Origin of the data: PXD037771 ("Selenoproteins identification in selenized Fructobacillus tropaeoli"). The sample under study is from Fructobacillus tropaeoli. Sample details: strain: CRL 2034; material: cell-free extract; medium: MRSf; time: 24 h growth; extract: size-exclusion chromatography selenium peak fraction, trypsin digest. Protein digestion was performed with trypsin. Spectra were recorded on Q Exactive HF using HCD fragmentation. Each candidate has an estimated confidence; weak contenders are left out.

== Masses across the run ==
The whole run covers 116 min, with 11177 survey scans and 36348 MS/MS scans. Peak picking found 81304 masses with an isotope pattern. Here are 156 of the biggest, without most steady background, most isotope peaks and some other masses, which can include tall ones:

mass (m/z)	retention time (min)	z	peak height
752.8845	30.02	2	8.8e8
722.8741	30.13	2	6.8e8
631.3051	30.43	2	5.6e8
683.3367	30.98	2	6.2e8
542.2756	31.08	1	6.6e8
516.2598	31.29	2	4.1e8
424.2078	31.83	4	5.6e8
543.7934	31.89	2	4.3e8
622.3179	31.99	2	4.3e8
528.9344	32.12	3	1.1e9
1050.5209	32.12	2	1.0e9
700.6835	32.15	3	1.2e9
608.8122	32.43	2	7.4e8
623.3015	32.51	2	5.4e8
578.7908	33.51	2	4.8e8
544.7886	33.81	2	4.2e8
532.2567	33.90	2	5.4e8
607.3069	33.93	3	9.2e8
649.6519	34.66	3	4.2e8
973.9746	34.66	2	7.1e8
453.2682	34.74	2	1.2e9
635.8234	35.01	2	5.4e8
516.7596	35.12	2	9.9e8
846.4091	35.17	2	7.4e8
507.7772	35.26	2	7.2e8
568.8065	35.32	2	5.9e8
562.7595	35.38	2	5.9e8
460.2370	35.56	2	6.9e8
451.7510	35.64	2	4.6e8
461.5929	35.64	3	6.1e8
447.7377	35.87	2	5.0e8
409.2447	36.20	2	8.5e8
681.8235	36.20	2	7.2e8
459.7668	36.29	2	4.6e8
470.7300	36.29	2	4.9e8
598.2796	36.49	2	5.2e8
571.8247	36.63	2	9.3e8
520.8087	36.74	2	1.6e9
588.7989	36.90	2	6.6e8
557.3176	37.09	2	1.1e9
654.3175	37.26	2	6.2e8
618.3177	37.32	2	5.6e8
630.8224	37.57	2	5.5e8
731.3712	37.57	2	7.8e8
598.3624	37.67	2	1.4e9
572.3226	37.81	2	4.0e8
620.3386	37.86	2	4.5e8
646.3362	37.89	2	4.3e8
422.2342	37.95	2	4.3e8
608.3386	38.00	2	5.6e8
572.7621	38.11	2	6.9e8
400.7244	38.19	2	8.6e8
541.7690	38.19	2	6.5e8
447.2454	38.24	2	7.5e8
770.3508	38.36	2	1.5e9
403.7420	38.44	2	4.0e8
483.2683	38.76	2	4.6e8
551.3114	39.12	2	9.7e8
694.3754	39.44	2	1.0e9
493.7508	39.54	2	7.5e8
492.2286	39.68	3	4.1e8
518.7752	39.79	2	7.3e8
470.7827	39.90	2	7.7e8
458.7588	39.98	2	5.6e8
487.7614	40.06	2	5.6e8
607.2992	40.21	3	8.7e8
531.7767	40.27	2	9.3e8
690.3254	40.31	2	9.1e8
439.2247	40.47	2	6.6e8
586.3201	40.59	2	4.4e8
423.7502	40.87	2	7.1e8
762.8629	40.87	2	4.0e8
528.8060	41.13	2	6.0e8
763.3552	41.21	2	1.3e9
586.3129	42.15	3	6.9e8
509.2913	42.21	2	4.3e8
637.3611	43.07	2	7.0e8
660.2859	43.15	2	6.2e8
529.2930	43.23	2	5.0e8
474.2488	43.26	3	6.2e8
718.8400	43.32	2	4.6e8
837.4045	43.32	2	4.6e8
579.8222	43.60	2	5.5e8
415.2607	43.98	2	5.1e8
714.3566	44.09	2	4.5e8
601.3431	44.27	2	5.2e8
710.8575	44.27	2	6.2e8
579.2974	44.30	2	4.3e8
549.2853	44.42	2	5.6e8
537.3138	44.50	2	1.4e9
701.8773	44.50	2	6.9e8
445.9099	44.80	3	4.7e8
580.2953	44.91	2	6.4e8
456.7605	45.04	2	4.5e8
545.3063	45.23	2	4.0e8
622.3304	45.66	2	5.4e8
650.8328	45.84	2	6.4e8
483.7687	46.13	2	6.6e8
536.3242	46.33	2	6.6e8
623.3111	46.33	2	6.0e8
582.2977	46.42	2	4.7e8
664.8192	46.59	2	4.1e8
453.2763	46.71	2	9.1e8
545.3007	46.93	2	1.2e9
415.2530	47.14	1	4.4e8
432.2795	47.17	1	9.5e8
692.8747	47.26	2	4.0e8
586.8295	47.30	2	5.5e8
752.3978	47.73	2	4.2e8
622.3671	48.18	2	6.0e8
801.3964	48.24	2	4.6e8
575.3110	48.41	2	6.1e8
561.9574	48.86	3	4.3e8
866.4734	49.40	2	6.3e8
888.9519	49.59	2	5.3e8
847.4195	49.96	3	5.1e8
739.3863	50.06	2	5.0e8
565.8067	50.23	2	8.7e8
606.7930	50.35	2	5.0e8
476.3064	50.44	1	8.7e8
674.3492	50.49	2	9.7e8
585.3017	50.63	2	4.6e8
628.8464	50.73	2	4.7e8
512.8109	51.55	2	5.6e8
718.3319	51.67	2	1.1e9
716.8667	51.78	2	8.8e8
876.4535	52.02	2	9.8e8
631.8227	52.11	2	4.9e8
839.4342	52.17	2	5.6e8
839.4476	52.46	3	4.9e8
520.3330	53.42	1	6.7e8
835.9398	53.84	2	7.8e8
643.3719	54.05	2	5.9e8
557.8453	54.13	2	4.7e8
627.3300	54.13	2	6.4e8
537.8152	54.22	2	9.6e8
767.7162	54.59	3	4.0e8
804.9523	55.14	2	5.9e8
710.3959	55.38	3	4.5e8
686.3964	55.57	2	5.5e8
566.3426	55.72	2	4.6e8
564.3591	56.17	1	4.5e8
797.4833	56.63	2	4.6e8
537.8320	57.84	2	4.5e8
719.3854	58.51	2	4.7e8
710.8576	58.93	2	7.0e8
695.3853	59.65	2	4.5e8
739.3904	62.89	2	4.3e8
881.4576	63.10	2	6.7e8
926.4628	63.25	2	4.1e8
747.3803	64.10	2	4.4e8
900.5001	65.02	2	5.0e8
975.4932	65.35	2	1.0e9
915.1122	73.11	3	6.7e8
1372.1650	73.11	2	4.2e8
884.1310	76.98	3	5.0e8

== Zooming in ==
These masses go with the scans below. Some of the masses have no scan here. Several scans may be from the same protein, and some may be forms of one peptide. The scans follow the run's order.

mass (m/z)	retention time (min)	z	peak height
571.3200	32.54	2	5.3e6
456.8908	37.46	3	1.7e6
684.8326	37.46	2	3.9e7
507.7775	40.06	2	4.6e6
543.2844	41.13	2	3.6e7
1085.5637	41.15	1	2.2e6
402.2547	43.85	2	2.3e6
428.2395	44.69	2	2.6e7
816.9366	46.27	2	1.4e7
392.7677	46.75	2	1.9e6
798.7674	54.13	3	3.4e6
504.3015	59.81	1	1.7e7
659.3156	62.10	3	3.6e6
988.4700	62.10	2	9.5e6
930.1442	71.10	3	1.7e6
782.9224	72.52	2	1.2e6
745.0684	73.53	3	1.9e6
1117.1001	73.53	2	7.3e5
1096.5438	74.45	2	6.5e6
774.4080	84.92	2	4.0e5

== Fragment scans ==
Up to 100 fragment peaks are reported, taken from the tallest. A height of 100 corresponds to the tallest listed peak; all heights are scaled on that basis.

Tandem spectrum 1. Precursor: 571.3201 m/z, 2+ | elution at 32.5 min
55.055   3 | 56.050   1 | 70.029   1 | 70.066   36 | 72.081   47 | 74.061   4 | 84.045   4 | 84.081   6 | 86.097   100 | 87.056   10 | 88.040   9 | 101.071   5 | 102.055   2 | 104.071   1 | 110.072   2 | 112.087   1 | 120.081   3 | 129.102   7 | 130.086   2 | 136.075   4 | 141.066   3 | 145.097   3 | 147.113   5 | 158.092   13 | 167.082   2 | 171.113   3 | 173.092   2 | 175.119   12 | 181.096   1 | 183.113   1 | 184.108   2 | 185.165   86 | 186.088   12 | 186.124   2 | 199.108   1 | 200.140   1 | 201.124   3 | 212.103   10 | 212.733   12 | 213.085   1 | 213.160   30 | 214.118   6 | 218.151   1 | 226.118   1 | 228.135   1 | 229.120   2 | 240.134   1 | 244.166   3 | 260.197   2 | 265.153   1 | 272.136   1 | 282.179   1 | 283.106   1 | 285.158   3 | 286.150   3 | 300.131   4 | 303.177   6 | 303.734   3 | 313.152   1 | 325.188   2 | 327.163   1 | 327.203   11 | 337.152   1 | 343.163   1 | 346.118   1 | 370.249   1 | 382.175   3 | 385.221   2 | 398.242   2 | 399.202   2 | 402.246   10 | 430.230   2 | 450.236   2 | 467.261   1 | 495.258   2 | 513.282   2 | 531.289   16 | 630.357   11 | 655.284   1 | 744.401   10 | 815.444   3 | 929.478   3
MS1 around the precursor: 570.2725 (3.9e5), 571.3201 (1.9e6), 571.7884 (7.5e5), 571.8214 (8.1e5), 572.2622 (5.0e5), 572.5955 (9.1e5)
Assignments: [(175.119, "y1"), (303.177, "y2"), (402.246, "y3"), (531.289, "y4"), (630.357, "y5"), (744.401, "y6"), (815.444, "y7"), (929.478, "y8"), (213.160, "b2"), (327.203, "b3"), (398.242, "b4"), (158.092, "y1-NH3"), (286.150, "y2-NH3"), (385.221, "y3-NH3"), (513.282, "y4-H2O"), (495.258, "b5-NH3"), (185.165, "a2"), (186.088, "int. NA"), (186.124, "int. VN-CO"), (200.140, "int. VQ-CO"), (201.124, "int. VE-CO"), (214.118, "int. VN"), (228.135, "int. VQ"), (229.120, "int. VE"), (285.158, "int. VNA"), (300.131, "int. NAN"), (343.163, "int. NVE"), (399.202, "int. VNAN"), (72.081, "V immonium"), (84.045, "E-H2O immonium"), (86.097, "L/I immonium"), (87.056, "N immonium"), (101.071, "Q immonium"), (102.055, "E immonium"), (112.087, "R-NH3 immonium")]
Likeliest peptide: LVNANVEVQR
Estimated probability: 99%

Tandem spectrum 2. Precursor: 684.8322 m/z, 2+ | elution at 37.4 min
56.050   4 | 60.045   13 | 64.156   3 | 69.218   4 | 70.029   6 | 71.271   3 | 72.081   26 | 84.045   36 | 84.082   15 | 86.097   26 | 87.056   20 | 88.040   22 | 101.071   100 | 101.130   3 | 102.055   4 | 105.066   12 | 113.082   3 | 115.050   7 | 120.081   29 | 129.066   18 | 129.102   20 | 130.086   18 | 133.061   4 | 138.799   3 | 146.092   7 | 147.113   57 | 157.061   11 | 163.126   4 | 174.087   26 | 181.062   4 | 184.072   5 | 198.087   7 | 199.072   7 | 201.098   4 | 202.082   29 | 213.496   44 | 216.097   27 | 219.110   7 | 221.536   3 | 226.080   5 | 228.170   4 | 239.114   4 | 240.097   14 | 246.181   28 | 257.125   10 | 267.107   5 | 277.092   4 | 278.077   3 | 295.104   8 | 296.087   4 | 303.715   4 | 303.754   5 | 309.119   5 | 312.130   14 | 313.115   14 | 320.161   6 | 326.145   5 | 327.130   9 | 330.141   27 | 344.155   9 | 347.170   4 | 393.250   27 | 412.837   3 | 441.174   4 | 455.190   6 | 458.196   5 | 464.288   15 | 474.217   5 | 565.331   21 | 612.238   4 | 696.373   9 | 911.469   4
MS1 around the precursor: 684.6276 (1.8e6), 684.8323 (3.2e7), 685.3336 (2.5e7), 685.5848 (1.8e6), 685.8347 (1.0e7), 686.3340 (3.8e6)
Assignments: [(147.113, "y1"), (246.181, "y2"), (393.250, "y3"), (464.288, "y4"), (565.331, "y5"), (696.373, "y6"), (911.469, "y8"), (202.082, "b2"), (330.141, "b3"), (458.196, "b4"), (129.102, "y1-H2O"), (130.086, "y1-NH3"), (228.170, "y2-H2O"), (184.072, "b2-H2O"), (312.130, "b3-H2O"), (313.115, "b3-NH3"), (441.174, "b4-NH3"), (87.056, "a1"), (174.087, "a2"), (198.087, "int. SQ-H2O"), (216.097, "int. SQ"), (257.125, "int. QQ"), (320.161, "int. TAF"), (326.145, "int. SQQ-H2O"), (344.155, "int. SQQ"), (60.045, "S immonium"), (72.081, "V immonium"), (84.045, "Q-NH3 immonium"), (84.082, "K-NH3 immonium"), (101.071, "Q immonium"), (120.081, "F immonium")]
Likeliest peptide: NSQQSQMTAFVK
Estimated probability: 99%

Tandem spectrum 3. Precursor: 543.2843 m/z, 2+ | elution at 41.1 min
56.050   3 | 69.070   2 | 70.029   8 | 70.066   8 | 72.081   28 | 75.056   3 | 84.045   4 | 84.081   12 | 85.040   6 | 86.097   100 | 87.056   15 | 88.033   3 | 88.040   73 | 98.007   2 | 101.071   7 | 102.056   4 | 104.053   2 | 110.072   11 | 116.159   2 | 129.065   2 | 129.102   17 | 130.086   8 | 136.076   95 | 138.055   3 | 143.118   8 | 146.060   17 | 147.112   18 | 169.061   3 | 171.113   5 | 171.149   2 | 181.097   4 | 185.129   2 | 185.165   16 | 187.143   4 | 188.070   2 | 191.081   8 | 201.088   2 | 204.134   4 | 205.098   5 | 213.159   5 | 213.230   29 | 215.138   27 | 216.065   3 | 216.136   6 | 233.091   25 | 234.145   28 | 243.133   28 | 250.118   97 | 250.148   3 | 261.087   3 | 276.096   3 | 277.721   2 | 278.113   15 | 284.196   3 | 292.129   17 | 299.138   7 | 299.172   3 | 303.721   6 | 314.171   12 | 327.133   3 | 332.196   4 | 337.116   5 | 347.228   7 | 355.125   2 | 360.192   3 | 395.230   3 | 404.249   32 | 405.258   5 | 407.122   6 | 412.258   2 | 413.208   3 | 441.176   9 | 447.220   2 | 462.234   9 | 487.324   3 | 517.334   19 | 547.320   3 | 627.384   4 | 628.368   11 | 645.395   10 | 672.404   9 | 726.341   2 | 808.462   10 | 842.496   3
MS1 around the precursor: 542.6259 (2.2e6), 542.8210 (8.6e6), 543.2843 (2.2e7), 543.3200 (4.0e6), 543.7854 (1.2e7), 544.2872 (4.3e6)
Assignments: [(147.112, "y1"), (234.145, "y2"), (347.228, "y3"), (404.249, "y4"), (517.334, "y5"), (645.395, "y6"), (808.462, "y7"), (278.113, "b2"), (441.176, "b3"), (129.102, "y1-H2O"), (130.086, "y1-NH3"), (216.136, "y2-H2O"), (627.384, "y6-H2O"), (628.368, "y6-NH3"), (261.087, "b2-NH3"), (87.056, "a1"), (250.118, "a2"), (143.118, "int. IG-CO"), (171.113, "int. IG"), (284.196, "int. IGL"), (292.129, "int. YQ"), (299.138, "int. YY-CO"), (299.172, "int. QIG"), (327.133, "int. YY"), (412.258, "int. QIGL"), (462.234, "int. YQIG"), (84.045, "Q-NH3 immonium"), (84.081, "K-NH3 immonium"), (86.097, "L/I immonium"), (101.071, "Q immonium"), (136.076, "Y immonium")]
Likeliest peptide: NYYQIGLSK
Estimated probability: 99%

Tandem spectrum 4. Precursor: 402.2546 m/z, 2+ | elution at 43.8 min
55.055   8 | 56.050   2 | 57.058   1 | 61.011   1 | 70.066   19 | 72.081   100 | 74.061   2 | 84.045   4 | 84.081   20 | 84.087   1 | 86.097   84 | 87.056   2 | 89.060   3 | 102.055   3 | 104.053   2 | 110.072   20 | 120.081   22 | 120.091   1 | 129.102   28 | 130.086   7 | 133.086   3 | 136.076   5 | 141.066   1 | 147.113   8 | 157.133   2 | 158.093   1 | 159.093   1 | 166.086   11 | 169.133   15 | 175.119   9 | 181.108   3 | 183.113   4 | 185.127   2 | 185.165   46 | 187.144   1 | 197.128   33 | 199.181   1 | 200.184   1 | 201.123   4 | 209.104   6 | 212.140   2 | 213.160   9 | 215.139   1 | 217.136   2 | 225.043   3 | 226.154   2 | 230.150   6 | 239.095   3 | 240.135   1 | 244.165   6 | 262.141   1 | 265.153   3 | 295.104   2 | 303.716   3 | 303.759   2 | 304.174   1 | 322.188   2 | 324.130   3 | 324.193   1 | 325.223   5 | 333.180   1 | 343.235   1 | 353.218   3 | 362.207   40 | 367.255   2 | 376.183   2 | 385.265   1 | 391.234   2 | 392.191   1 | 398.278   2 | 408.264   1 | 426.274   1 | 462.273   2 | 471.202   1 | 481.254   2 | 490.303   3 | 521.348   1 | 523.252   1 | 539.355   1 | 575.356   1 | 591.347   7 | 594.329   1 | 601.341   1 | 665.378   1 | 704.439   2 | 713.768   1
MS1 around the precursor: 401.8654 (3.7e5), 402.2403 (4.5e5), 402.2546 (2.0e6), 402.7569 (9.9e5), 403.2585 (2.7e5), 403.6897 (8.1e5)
Assignments: [(166.086, "y1"), (265.153, "y2"), (362.207, "y3"), (490.303, "y4"), (591.347, "y5"), (704.439, "y6"), (213.160, "b2"), (539.355, "b5"), (521.348, "b5-H2O"), (185.165, "a2"), (169.133, "int. PV-CO"), (187.144, "int. LT-CO"), (197.128, "int. PV"), (212.140, "int. TK-H2O"), (215.139, "int. LT"), (226.154, "int. KP"), (230.150, "int. TK"), (325.223, "int. KPV"), (343.235, "int. LTK"), (426.274, "int. TKPV"), (70.066, "P immonium"), (72.081, "V immonium"), (74.061, "T immonium"), (84.081, "K-NH3 immonium"), (86.097, "L/I immonium"), (120.081, "F immonium")]
Likeliest peptide: VLTKPVF
Estimated probability: 80%
Runners-up: something unlisted, 20%

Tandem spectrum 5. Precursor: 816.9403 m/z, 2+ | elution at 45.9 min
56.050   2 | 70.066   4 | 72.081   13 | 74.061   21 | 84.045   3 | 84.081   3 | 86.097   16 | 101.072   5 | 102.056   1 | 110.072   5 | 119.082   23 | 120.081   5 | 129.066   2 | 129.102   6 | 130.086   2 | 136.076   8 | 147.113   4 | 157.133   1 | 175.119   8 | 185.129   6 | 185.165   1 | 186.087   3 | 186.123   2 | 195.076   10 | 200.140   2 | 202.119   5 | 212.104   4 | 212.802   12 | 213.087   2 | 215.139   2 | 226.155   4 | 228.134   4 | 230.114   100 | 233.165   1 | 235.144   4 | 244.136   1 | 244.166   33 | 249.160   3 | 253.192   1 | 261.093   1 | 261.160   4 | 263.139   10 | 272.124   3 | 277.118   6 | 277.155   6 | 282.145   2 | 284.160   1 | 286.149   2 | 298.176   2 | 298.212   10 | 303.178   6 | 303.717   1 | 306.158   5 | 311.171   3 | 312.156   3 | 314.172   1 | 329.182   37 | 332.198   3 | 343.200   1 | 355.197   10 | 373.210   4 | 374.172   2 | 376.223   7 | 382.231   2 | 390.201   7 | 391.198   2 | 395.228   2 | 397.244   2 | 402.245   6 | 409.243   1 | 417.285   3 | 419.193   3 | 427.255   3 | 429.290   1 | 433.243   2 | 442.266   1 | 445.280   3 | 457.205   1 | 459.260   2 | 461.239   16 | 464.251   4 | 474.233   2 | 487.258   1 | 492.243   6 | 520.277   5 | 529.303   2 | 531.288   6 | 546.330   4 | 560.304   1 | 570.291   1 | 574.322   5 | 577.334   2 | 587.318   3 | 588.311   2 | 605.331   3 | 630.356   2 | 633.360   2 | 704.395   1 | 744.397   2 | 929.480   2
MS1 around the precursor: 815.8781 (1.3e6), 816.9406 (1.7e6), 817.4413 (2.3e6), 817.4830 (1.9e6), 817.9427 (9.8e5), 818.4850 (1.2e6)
Relative to scan 1, this peptide measures about 491.24 Da heavier. The peaks in common include scan 1's y1, y2, y3, y4, y5, y6 and y8. Moved by the same mass: that scan's b2 to 704.395 (b6 here).
Assignments: [(175.119, "y1"), (303.178, "y2"), (402.245, "y3"), (531.288, "y4"), (630.356, "y5"), (744.397, "y6"), (929.480, "y8"), (230.114, "b2"), (329.182, "b3"), (492.243, "b4"), (605.331, "b5"), (704.395, "b6"), (286.149, "y2-NH3"), (212.104, "b2-H2O"), (213.087, "b2-NH3"), (311.171, "b3-H2O"), (312.156, "b3-NH3"), (474.233, "b4-H2O"), (587.318, "b5-H2O"), (74.061, "a1"), (202.119, "a2"), (464.251, "a4"), (577.334, "a5"), (186.087, "int. NA"), (200.140, "int. QV-CO"), (228.134, "int. QV"), (235.144, "int. VY-CO"), (249.160, "int. YL-CO"), (263.139, "int. VY"), (277.155, "int. YL"), (376.223, "int. VYL"), (391.198, "int. QVY"), (72.081, "V immonium"), (84.045, "E-H2O immonium"), (86.097, "L/I immonium"), (101.072, "Q immonium"), (102.056, "E immonium"), (136.076, "Y immonium")]
Likeliest peptide: TQVYLVNANVEVQR
Estimated probability: 99%

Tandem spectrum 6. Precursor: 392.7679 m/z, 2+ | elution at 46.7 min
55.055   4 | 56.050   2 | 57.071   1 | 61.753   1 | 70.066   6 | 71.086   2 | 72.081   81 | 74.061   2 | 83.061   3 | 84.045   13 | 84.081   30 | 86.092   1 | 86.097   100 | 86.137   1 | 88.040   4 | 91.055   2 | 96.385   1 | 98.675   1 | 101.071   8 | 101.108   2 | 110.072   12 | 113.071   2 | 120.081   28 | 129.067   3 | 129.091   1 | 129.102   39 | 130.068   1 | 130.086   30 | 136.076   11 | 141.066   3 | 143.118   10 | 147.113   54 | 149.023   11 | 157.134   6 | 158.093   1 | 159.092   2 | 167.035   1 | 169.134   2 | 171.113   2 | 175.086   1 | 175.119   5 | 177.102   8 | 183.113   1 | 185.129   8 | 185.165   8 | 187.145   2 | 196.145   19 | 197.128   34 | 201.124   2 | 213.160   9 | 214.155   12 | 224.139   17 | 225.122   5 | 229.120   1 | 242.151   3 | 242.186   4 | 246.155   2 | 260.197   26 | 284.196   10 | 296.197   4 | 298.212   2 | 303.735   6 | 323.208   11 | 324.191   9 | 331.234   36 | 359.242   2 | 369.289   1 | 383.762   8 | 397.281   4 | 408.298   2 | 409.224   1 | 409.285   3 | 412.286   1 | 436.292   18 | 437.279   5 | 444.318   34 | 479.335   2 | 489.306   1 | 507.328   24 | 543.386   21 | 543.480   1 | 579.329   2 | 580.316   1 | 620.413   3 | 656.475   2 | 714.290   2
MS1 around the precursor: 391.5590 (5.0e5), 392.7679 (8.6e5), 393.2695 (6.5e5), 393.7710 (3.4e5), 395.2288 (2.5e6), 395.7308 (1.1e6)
Assignments: [(147.113, "y1"), (260.197, "y2"), (331.234, "y3"), (444.318, "y4"), (543.386, "y5"), (656.475, "y6"), (242.151, "b2"), (129.102, "y1-H2O"), (130.086, "y1-NH3"), (242.186, "y2-H2O"), (224.139, "b2-H2O"), (225.122, "b2-NH3"), (323.208, "b3-H2O"), (324.191, "b3-NH3"), (436.292, "b4-H2O"), (437.279, "b4-NH3"), (507.328, "b5-H2O"), (620.413, "b6-H2O"), (101.071, "a1"), (214.155, "a2"), (383.762, "parent-H2O++"), (157.134, "int. LA-CO"), (185.129, "int. LA"), (185.165, "int. LV-CO"), (213.160, "int. LV"), (284.196, "int. VLA"), (298.212, "int. LAL"), (397.281, "int. LVLA"), (72.081, "V immonium"), (84.045, "Q-NH3 immonium"), (84.081, "K-NH3 immonium"), (86.097, "L/I immonium"), (101.108, "K immonium")]
Likeliest peptide: QLVLALK
Estimated probability: 98%

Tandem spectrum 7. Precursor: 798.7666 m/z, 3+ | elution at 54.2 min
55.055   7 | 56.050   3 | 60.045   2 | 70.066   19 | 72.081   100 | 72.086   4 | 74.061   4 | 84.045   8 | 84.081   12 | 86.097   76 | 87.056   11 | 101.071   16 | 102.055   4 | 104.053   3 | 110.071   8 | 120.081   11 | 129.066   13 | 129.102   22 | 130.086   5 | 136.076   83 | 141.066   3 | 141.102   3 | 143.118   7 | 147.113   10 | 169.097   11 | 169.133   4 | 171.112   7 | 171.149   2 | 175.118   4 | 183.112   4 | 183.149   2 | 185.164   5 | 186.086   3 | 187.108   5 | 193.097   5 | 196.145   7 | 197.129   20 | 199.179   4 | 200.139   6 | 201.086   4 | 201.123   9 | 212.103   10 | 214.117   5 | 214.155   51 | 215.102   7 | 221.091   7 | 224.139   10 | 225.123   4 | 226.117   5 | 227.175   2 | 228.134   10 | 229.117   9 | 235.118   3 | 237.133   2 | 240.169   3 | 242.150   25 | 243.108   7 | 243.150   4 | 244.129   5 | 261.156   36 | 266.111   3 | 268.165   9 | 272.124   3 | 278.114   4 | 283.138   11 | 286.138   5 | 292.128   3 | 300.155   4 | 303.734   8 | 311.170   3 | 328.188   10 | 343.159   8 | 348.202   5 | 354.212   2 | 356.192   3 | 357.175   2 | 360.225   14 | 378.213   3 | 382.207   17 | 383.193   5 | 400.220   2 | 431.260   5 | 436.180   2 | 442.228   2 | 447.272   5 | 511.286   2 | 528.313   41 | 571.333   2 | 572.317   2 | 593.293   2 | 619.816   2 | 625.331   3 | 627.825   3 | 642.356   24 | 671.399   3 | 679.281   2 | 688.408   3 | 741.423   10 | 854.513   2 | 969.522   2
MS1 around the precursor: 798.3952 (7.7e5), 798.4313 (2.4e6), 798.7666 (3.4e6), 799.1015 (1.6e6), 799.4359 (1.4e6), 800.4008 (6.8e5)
Assignments: [(147.113, "y1"), (74.061, "y1++"), (261.156, "y2"), (360.225, "y3"), (431.260, "y4"), (528.313, "y5"), (642.356, "y6"), (741.423, "y7"), (854.513, "y8"), (969.522, "y9"), (242.150, "b2"), (688.408, "b6"), (627.825, "b12++"), (129.102, "y1-H2O"), (130.086, "y1-NH3"), (244.129, "y2-NH3"), (511.286, "y5-NH3"), (625.331, "y6-NH3"), (224.139, "b2-H2O"), (225.123, "b2-NH3"), (571.333, "b5-H2O"), (572.317, "b5-NH3"), (101.071, "a1"), (214.155, "a2"), (129.066, "int. GA"), (141.102, "int. PA-CO"), (143.118, "int. AV-CO"), (169.097, "int. PA"), (171.112, "int. AV"), (183.112, "int. VT-H2O"), (187.108, "int. VD-CO"), (193.097, "int. GY-CO"), (201.123, "int. VT"), (212.103, "int. NP"), (214.117, "int. VN"), (215.102, "int. VD"), (221.091, "int. GY"), (228.134, "int. GAV"), (229.117, "int. DL"), (237.133, "int. HV"), (268.165, "int. PAV"), (278.114, "int. GYG"), (283.138, "int. NPA"), (286.138, "int. AVD"), (292.128, "int. YGA"), (311.170, "int. VNP"), (328.188, "int. VDL"), (343.159, "int. GAVD"), (348.202, "int. PIH"), (382.207, "int. VNPA"), (442.228, "int. DLVN"), (447.272, "int. PIHV"), (60.045, "S immonium"), (70.066, "P immonium"), (72.081, "V immonium"), (84.045, "Q-NH3 immonium"), (84.081, "K-NH3 immonium"), (86.097, "L/I immonium"), (87.056, "N immonium"), (110.071, "H immonium"), (136.076, "Y immonium")]
Likeliest peptide: QLPIHVTTSGYGAVDLVNPAVNK as its M+1 isotope
Estimated probability: 99%

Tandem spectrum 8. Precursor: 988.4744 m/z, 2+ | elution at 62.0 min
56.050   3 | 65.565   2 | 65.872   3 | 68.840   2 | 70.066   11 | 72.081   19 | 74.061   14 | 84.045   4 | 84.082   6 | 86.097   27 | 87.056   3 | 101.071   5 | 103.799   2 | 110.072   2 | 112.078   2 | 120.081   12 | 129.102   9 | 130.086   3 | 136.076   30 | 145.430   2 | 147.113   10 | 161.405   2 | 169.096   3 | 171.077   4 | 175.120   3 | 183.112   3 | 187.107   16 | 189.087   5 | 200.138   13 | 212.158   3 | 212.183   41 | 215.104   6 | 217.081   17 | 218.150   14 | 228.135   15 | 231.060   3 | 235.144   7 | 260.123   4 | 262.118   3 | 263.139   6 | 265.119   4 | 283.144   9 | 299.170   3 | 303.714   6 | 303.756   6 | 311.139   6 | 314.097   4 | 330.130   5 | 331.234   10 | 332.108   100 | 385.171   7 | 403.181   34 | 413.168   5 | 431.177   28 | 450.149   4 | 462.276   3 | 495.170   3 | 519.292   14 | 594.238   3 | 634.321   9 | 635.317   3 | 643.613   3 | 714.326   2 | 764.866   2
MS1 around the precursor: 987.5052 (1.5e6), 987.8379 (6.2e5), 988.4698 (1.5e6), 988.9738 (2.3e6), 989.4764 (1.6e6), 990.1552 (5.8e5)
Assignments: [(147.113, "y1"), (218.150, "y2"), (331.234, "y3"), (462.276, "y4"), (519.292, "y5"), (634.321, "y6"), (217.081, "b2"), (332.108, "b3"), (431.177, "b4"), (594.238, "b5"), (129.102, "y1-H2O"), (130.086, "y1-NH3"), (200.138, "y2-H2O"), (764.866, "y14-NH3++"), (314.097, "b3-H2O"), (413.168, "b4-H2O"), (74.061, "a1"), (189.087, "a2"), (403.181, "a4"), (187.107, "int. DV-CO"), (215.104, "int. DV"), (231.060, "int. DD"), (235.144, "int. VY-CO"), (262.118, "int. FN"), (263.139, "int. VY"), (283.144, "int. YF-CO"), (311.139, "int. YF"), (330.130, "int. DDV"), (72.081, "V immonium"), (84.082, "K-NH3 immonium"), (86.097, "L/I immonium"), (87.056, "N immonium"), (120.081, "F immonium"), (136.076, "Y immonium")]
Likeliest peptide: TDDVYFNSTSLVDGMIAK
Estimated probability: 99%

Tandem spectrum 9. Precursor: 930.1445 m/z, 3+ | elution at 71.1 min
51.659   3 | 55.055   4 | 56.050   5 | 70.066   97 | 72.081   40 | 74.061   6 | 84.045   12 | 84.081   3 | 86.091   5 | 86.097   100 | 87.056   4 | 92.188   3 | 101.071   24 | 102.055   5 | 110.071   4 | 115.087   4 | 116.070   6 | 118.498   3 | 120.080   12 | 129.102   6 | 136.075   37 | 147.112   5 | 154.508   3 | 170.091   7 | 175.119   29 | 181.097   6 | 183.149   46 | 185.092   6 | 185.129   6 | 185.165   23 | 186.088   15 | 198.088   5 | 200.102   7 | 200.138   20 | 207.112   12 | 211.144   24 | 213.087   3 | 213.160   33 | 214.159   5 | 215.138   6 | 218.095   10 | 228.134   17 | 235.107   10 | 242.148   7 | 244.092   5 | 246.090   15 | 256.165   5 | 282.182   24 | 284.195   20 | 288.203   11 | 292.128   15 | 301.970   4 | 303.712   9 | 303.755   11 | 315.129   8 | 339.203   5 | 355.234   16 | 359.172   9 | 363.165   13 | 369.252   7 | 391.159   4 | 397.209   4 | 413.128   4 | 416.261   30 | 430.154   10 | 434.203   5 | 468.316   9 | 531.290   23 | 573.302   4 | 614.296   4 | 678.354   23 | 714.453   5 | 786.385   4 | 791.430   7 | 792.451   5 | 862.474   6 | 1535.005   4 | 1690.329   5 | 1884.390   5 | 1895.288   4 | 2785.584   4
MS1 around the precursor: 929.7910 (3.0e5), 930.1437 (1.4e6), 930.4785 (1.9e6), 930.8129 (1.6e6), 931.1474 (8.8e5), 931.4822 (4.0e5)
Assignments: [(175.119, "y1"), (288.203, "y2"), (416.261, "y3"), (531.290, "y4"), (678.354, "y5"), (791.430, "y6"), (862.474, "y7"), (213.160, "b2"), (284.195, "b3"), (355.234, "b4"), (468.316, "b5"), (185.165, "a2"), (183.149, "int. PI-CO"), (185.092, "int. DP-CO"), (185.129, "int. AL"), (186.088, "int. GQ"), (200.102, "int. QA"), (200.138, "int. QV-CO"), (207.112, "int. AY-CO"), (211.144, "int. PI"), (213.087, "int. DP"), (228.134, "int. QV"), (235.107, "int. AY"), (242.148, "int. QL"), (244.092, "int. DQ"), (256.165, "int. AAL"), (282.182, "int. PIA"), (292.128, "int. YQ"), (315.129, "int. GQE"), (363.165, "int. AYQ"), (391.159, "int. FDQ"), (397.209, "int. DPIA"), (430.154, "int. GQED"), (434.203, "int. AYQA"), (573.302, "int. PIAYQ"), (70.066, "P immonium"), (72.081, "V immonium"), (84.045, "E-H2O immonium"), (86.097, "L/I immonium"), (101.071, "Q immonium"), (102.055, "E immonium"), (120.080, "F immonium"), (136.075, "Y immonium")]
Likeliest peptide: LVAALDDQVGQEDPIAYQALFDQLR
Estimated probability: 90%

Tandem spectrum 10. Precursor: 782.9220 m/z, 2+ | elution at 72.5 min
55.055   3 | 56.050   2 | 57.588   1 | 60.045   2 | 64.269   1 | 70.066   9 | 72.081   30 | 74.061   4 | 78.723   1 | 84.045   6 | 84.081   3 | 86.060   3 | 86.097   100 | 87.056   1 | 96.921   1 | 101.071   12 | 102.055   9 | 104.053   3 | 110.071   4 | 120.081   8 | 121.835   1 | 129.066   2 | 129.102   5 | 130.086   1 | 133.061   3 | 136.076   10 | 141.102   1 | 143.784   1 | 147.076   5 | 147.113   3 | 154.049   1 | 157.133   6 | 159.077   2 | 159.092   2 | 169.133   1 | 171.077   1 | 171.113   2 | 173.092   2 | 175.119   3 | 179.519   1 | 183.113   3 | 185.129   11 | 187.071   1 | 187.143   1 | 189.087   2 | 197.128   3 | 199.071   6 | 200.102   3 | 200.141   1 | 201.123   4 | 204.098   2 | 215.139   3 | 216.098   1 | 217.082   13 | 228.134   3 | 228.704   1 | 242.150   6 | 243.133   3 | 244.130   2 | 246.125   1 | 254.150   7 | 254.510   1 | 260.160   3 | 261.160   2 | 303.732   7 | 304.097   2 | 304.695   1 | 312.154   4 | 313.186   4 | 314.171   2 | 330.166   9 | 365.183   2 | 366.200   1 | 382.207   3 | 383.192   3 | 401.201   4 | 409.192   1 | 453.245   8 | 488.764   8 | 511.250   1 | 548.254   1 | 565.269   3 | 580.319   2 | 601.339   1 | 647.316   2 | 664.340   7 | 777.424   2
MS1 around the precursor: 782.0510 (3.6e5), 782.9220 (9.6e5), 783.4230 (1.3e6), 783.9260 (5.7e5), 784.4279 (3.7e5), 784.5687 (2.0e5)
Assignments: [(147.076, "y2"), (260.160, "y3"), (200.102, "b2"), (565.269, "b5"), (664.340, "b6"), (777.424, "b7"), (453.245, "b8++"), (488.764, "b9++"), (129.066, "y2-H2O"), (242.150, "y3-H2O"), (647.316, "b6-NH3"), (101.071, "a1"), (157.133, "int. AL-CO"), (183.113, "int. LS-H2O"), (185.129, "int. AL"), (189.087, "int. SE-CO"), (199.071, "int. SE-H2O"), (201.123, "int. LS"), (215.139, "int. EL-CO"), (217.082, "int. SE"), (243.133, "int. EL"), (312.154, "int. LSE-H2O"), (313.186, "int. LQA"), (314.171, "int. ELA"), (330.166, "int. LSE"), (401.201, "int. ALSE"), (60.045, "S immonium"), (72.081, "V immonium"), (84.045, "E-H2O immonium"), (86.097, "L/I immonium"), (102.055, "E immonium"), (110.071, "H immonium")]
Likeliest peptide: QAHDLVLQALSELAG
Estimated probability: 99%

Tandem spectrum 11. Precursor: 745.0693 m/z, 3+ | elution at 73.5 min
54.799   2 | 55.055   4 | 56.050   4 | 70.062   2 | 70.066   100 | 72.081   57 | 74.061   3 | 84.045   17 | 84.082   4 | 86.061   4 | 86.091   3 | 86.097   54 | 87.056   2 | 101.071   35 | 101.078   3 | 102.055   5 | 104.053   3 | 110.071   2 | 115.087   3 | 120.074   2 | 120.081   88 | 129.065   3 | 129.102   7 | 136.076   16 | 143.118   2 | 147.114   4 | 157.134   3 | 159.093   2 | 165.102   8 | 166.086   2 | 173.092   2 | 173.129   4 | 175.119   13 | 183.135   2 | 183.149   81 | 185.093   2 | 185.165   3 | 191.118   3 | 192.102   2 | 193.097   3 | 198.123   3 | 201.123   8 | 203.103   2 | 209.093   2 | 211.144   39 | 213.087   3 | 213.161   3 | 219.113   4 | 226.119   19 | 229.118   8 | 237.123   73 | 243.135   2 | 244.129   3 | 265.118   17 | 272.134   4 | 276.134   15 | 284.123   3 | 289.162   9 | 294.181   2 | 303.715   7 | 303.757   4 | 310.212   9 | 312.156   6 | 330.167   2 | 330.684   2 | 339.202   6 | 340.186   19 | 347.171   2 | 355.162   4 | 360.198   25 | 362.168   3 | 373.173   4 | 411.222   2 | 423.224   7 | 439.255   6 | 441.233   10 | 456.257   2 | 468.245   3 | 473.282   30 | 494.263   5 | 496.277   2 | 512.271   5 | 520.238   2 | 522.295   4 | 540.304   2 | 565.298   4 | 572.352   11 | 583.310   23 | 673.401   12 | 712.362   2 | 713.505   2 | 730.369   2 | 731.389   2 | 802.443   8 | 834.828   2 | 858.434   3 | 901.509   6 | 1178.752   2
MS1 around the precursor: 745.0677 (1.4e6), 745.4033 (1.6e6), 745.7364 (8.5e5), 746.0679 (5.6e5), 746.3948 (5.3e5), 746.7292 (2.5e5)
Assignments: [(175.119, "y1"), (289.162, "y2"), (360.198, "y3"), (473.282, "y4"), (572.352, "y5"), (673.401, "y6"), (802.443, "y7"), (901.509, "y8"), (265.118, "b2"), (362.168, "b3"), (272.134, "y2-NH3"), (456.257, "y4-NH3"), (74.061, "a1"), (237.123, "a2"), (173.092, "int. TA"), (173.129, "int. TV-CO"), (183.149, "int. PI-CO"), (185.165, "int. IV-CO"), (191.118, "int. AF-CO"), (198.123, "int. QP-CO"), (201.123, "int. TV"), (211.144, "int. PI"), (213.161, "int. IV"), (219.113, "int. AF"), (226.119, "int. QP"), (229.118, "int. VE"), (243.135, "int. IE"), (244.129, "int. TAA"), (276.134, "int. FQ"), (310.212, "int. PIV"), (312.156, "int. VET-H2O"), (330.167, "int. VET"), (339.202, "int. QPI"), (340.186, "int. PIE"), (347.171, "int. AFQ"), (373.173, "int. ETAA"), (439.255, "int. PIVE"), (441.233, "int. PIET"), (512.271, "int. PIETA"), (540.304, "int. PIVET"), (583.310, "int. PIETAA"), (70.066, "P immonium"), (72.081, "V immonium"), (84.045, "E-H2O immonium"), (86.097, "L/I immonium"), (87.056, "N immonium"), (101.071, "Q immonium"), (102.055, "E immonium"), (120.081, "F immonium"), (136.076, "Y immonium")]
Likeliest peptide: TYPIETAAFQPIVETVLANR
Estimated probability: 99%

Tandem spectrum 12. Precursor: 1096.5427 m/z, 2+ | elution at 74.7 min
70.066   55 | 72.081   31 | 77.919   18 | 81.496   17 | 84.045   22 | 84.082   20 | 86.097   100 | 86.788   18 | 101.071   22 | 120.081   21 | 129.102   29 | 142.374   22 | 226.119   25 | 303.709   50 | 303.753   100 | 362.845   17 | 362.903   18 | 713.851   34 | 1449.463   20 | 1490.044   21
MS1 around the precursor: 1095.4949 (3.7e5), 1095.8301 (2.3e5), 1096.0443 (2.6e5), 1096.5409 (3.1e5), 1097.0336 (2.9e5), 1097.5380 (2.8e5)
Assignments: -
Likeliest peptide: not identified

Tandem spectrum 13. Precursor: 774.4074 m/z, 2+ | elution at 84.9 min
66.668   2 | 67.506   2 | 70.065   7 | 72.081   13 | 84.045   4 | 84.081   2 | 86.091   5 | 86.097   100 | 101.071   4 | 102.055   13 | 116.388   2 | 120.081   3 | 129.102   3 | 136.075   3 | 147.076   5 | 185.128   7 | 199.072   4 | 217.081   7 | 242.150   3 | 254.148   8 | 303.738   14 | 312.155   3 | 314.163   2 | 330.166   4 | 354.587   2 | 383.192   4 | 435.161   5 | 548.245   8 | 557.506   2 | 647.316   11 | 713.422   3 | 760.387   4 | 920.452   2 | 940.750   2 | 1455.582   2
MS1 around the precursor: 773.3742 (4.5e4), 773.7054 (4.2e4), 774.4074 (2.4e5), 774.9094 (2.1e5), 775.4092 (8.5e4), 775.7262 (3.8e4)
Compared with scan 10, this peptide measures about 17.03 Da lighter. Shared peaks include scan 10's y2. Moved by the same mass: scan 10's b5 to 548.245, b6 to 647.316, b7 to 760.387.
Assignments: [(147.076, "y2"), (435.161, "b4"), (548.245, "b5"), (647.316, "b6"), (760.387, "b7"), (242.150, "y3-H2O"), (84.045, "a1"), (185.128, "int. AL"), (199.072, "int. SE-H2O"), (217.081, "int. SE"), (312.155, "int. LSE-H2O"), (330.166, "int. LSE"), (72.081, "V immonium"), (86.097, "L/I immonium"), (101.071, "Q immonium"), (102.055, "E immonium")]
Likeliest peptide: [Gln->pyro-Glu]-QAHDLVLQALSELAG
Estimated probability: 90%

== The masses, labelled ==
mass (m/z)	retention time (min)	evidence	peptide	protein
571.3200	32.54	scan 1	LVNANVEVQR	DUF3290 domain-containing protein (A0A3F3H128)
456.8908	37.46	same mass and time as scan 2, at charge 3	NSQQSQMTAFVK	DUF3290 domain-containing protein (A0A3F3H128)
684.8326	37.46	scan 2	NSQQSQMTAFVK	DUF3290 domain-containing protein (A0A3F3H128)
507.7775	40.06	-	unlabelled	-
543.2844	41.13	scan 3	NYYQIGLSK	DUF3290 domain-containing protein (A0A3F3H128)
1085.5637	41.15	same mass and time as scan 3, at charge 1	NYYQIGLSK	DUF3290 domain-containing protein (A0A3F3H128)
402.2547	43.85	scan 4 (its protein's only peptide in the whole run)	VLTKPVF (uncertain)	NUDIX family (YjhB) (A0ABN9YHI8), if the peptide is right (rests on one peptide)
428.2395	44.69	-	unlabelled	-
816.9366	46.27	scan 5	TQVYLVNANVEVQR	DUF3290 domain-containing protein (A0A3F3H128)
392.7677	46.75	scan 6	QLVLALK	Tetratricopeptide (TPR) repeat (TPR) (A0ABM9MRF8)
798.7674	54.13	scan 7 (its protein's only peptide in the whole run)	QLPIHVTTSGYGAVDLVNPAVNK as its M+1 isotope	Hydroxymethylpyrimidine pyrophosphatase and other HAD family phosphatases (Cof) (A0ABN9YNH4) (rests on one peptide)
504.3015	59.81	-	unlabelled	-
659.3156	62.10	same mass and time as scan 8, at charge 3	TDDVYFNSTSLVDGMIAK	DUF3290 domain-containing protein (A0A3F3H128)
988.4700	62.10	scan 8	TDDVYFNSTSLVDGMIAK	DUF3290 domain-containing protein (A0A3F3H128)
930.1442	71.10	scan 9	LVAALDDQVGQEDPIAYQALFDQLR	Tetratricopeptide (TPR) repeat (TPR) (A0ABM9MRF8)
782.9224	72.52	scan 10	QAHDLVLQALSELAG	Tetratricopeptide (TPR) repeat (TPR) (A0ABM9MRF8)
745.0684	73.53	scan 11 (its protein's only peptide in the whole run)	TYPIETAAFQPIVETVLANR	Hydroxymethylpyrimidine pyrophosphatase and other HAD family phosphatases (Cof) (A0ABN9YNH4) (rests on one peptide)
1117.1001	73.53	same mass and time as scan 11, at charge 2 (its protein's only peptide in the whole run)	TYPIETAAFQPIVETVLANR	Hydroxymethylpyrimidine pyrophosphatase and other HAD family phosphatases (Cof) (A0ABN9YNH4) (rests on one peptide)
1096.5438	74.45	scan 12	unlabelled	-
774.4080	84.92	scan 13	[Gln->pyro-Glu]-QAHDLVLQALSELAG	Tetratricopeptide (TPR) repeat (TPR) (A0ABM9MRF8)

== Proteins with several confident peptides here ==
- Scans 1, 2, 3, 5 and 8: 5 peptides of DUF3290 domain-containing protein (FTRO_0040540, A0A3F3H128). These scans cover residues 76-87, 97-114, 118-126 and 134-147 of its 147 residues.
- Scans 6, 9, 10 and 13: 3 peptides of Tetratricopeptide (TPR) repeat (TPR) (R53137_KAKDMLNK_00524, A0ABM9MRF8). These scans cover residues 43-49, 222-246 and 288-302 of its 302 residues.
- Scans 7 and 11: 2 peptides of Hydroxymethylpyrimidine pyrophosphatase and other HAD family phosphatases (Cof) (R53137_KAKDMLNK_00512, A0ABN9YNH4). These scans cover residues 81-100 and 173-195 of its 268 residues.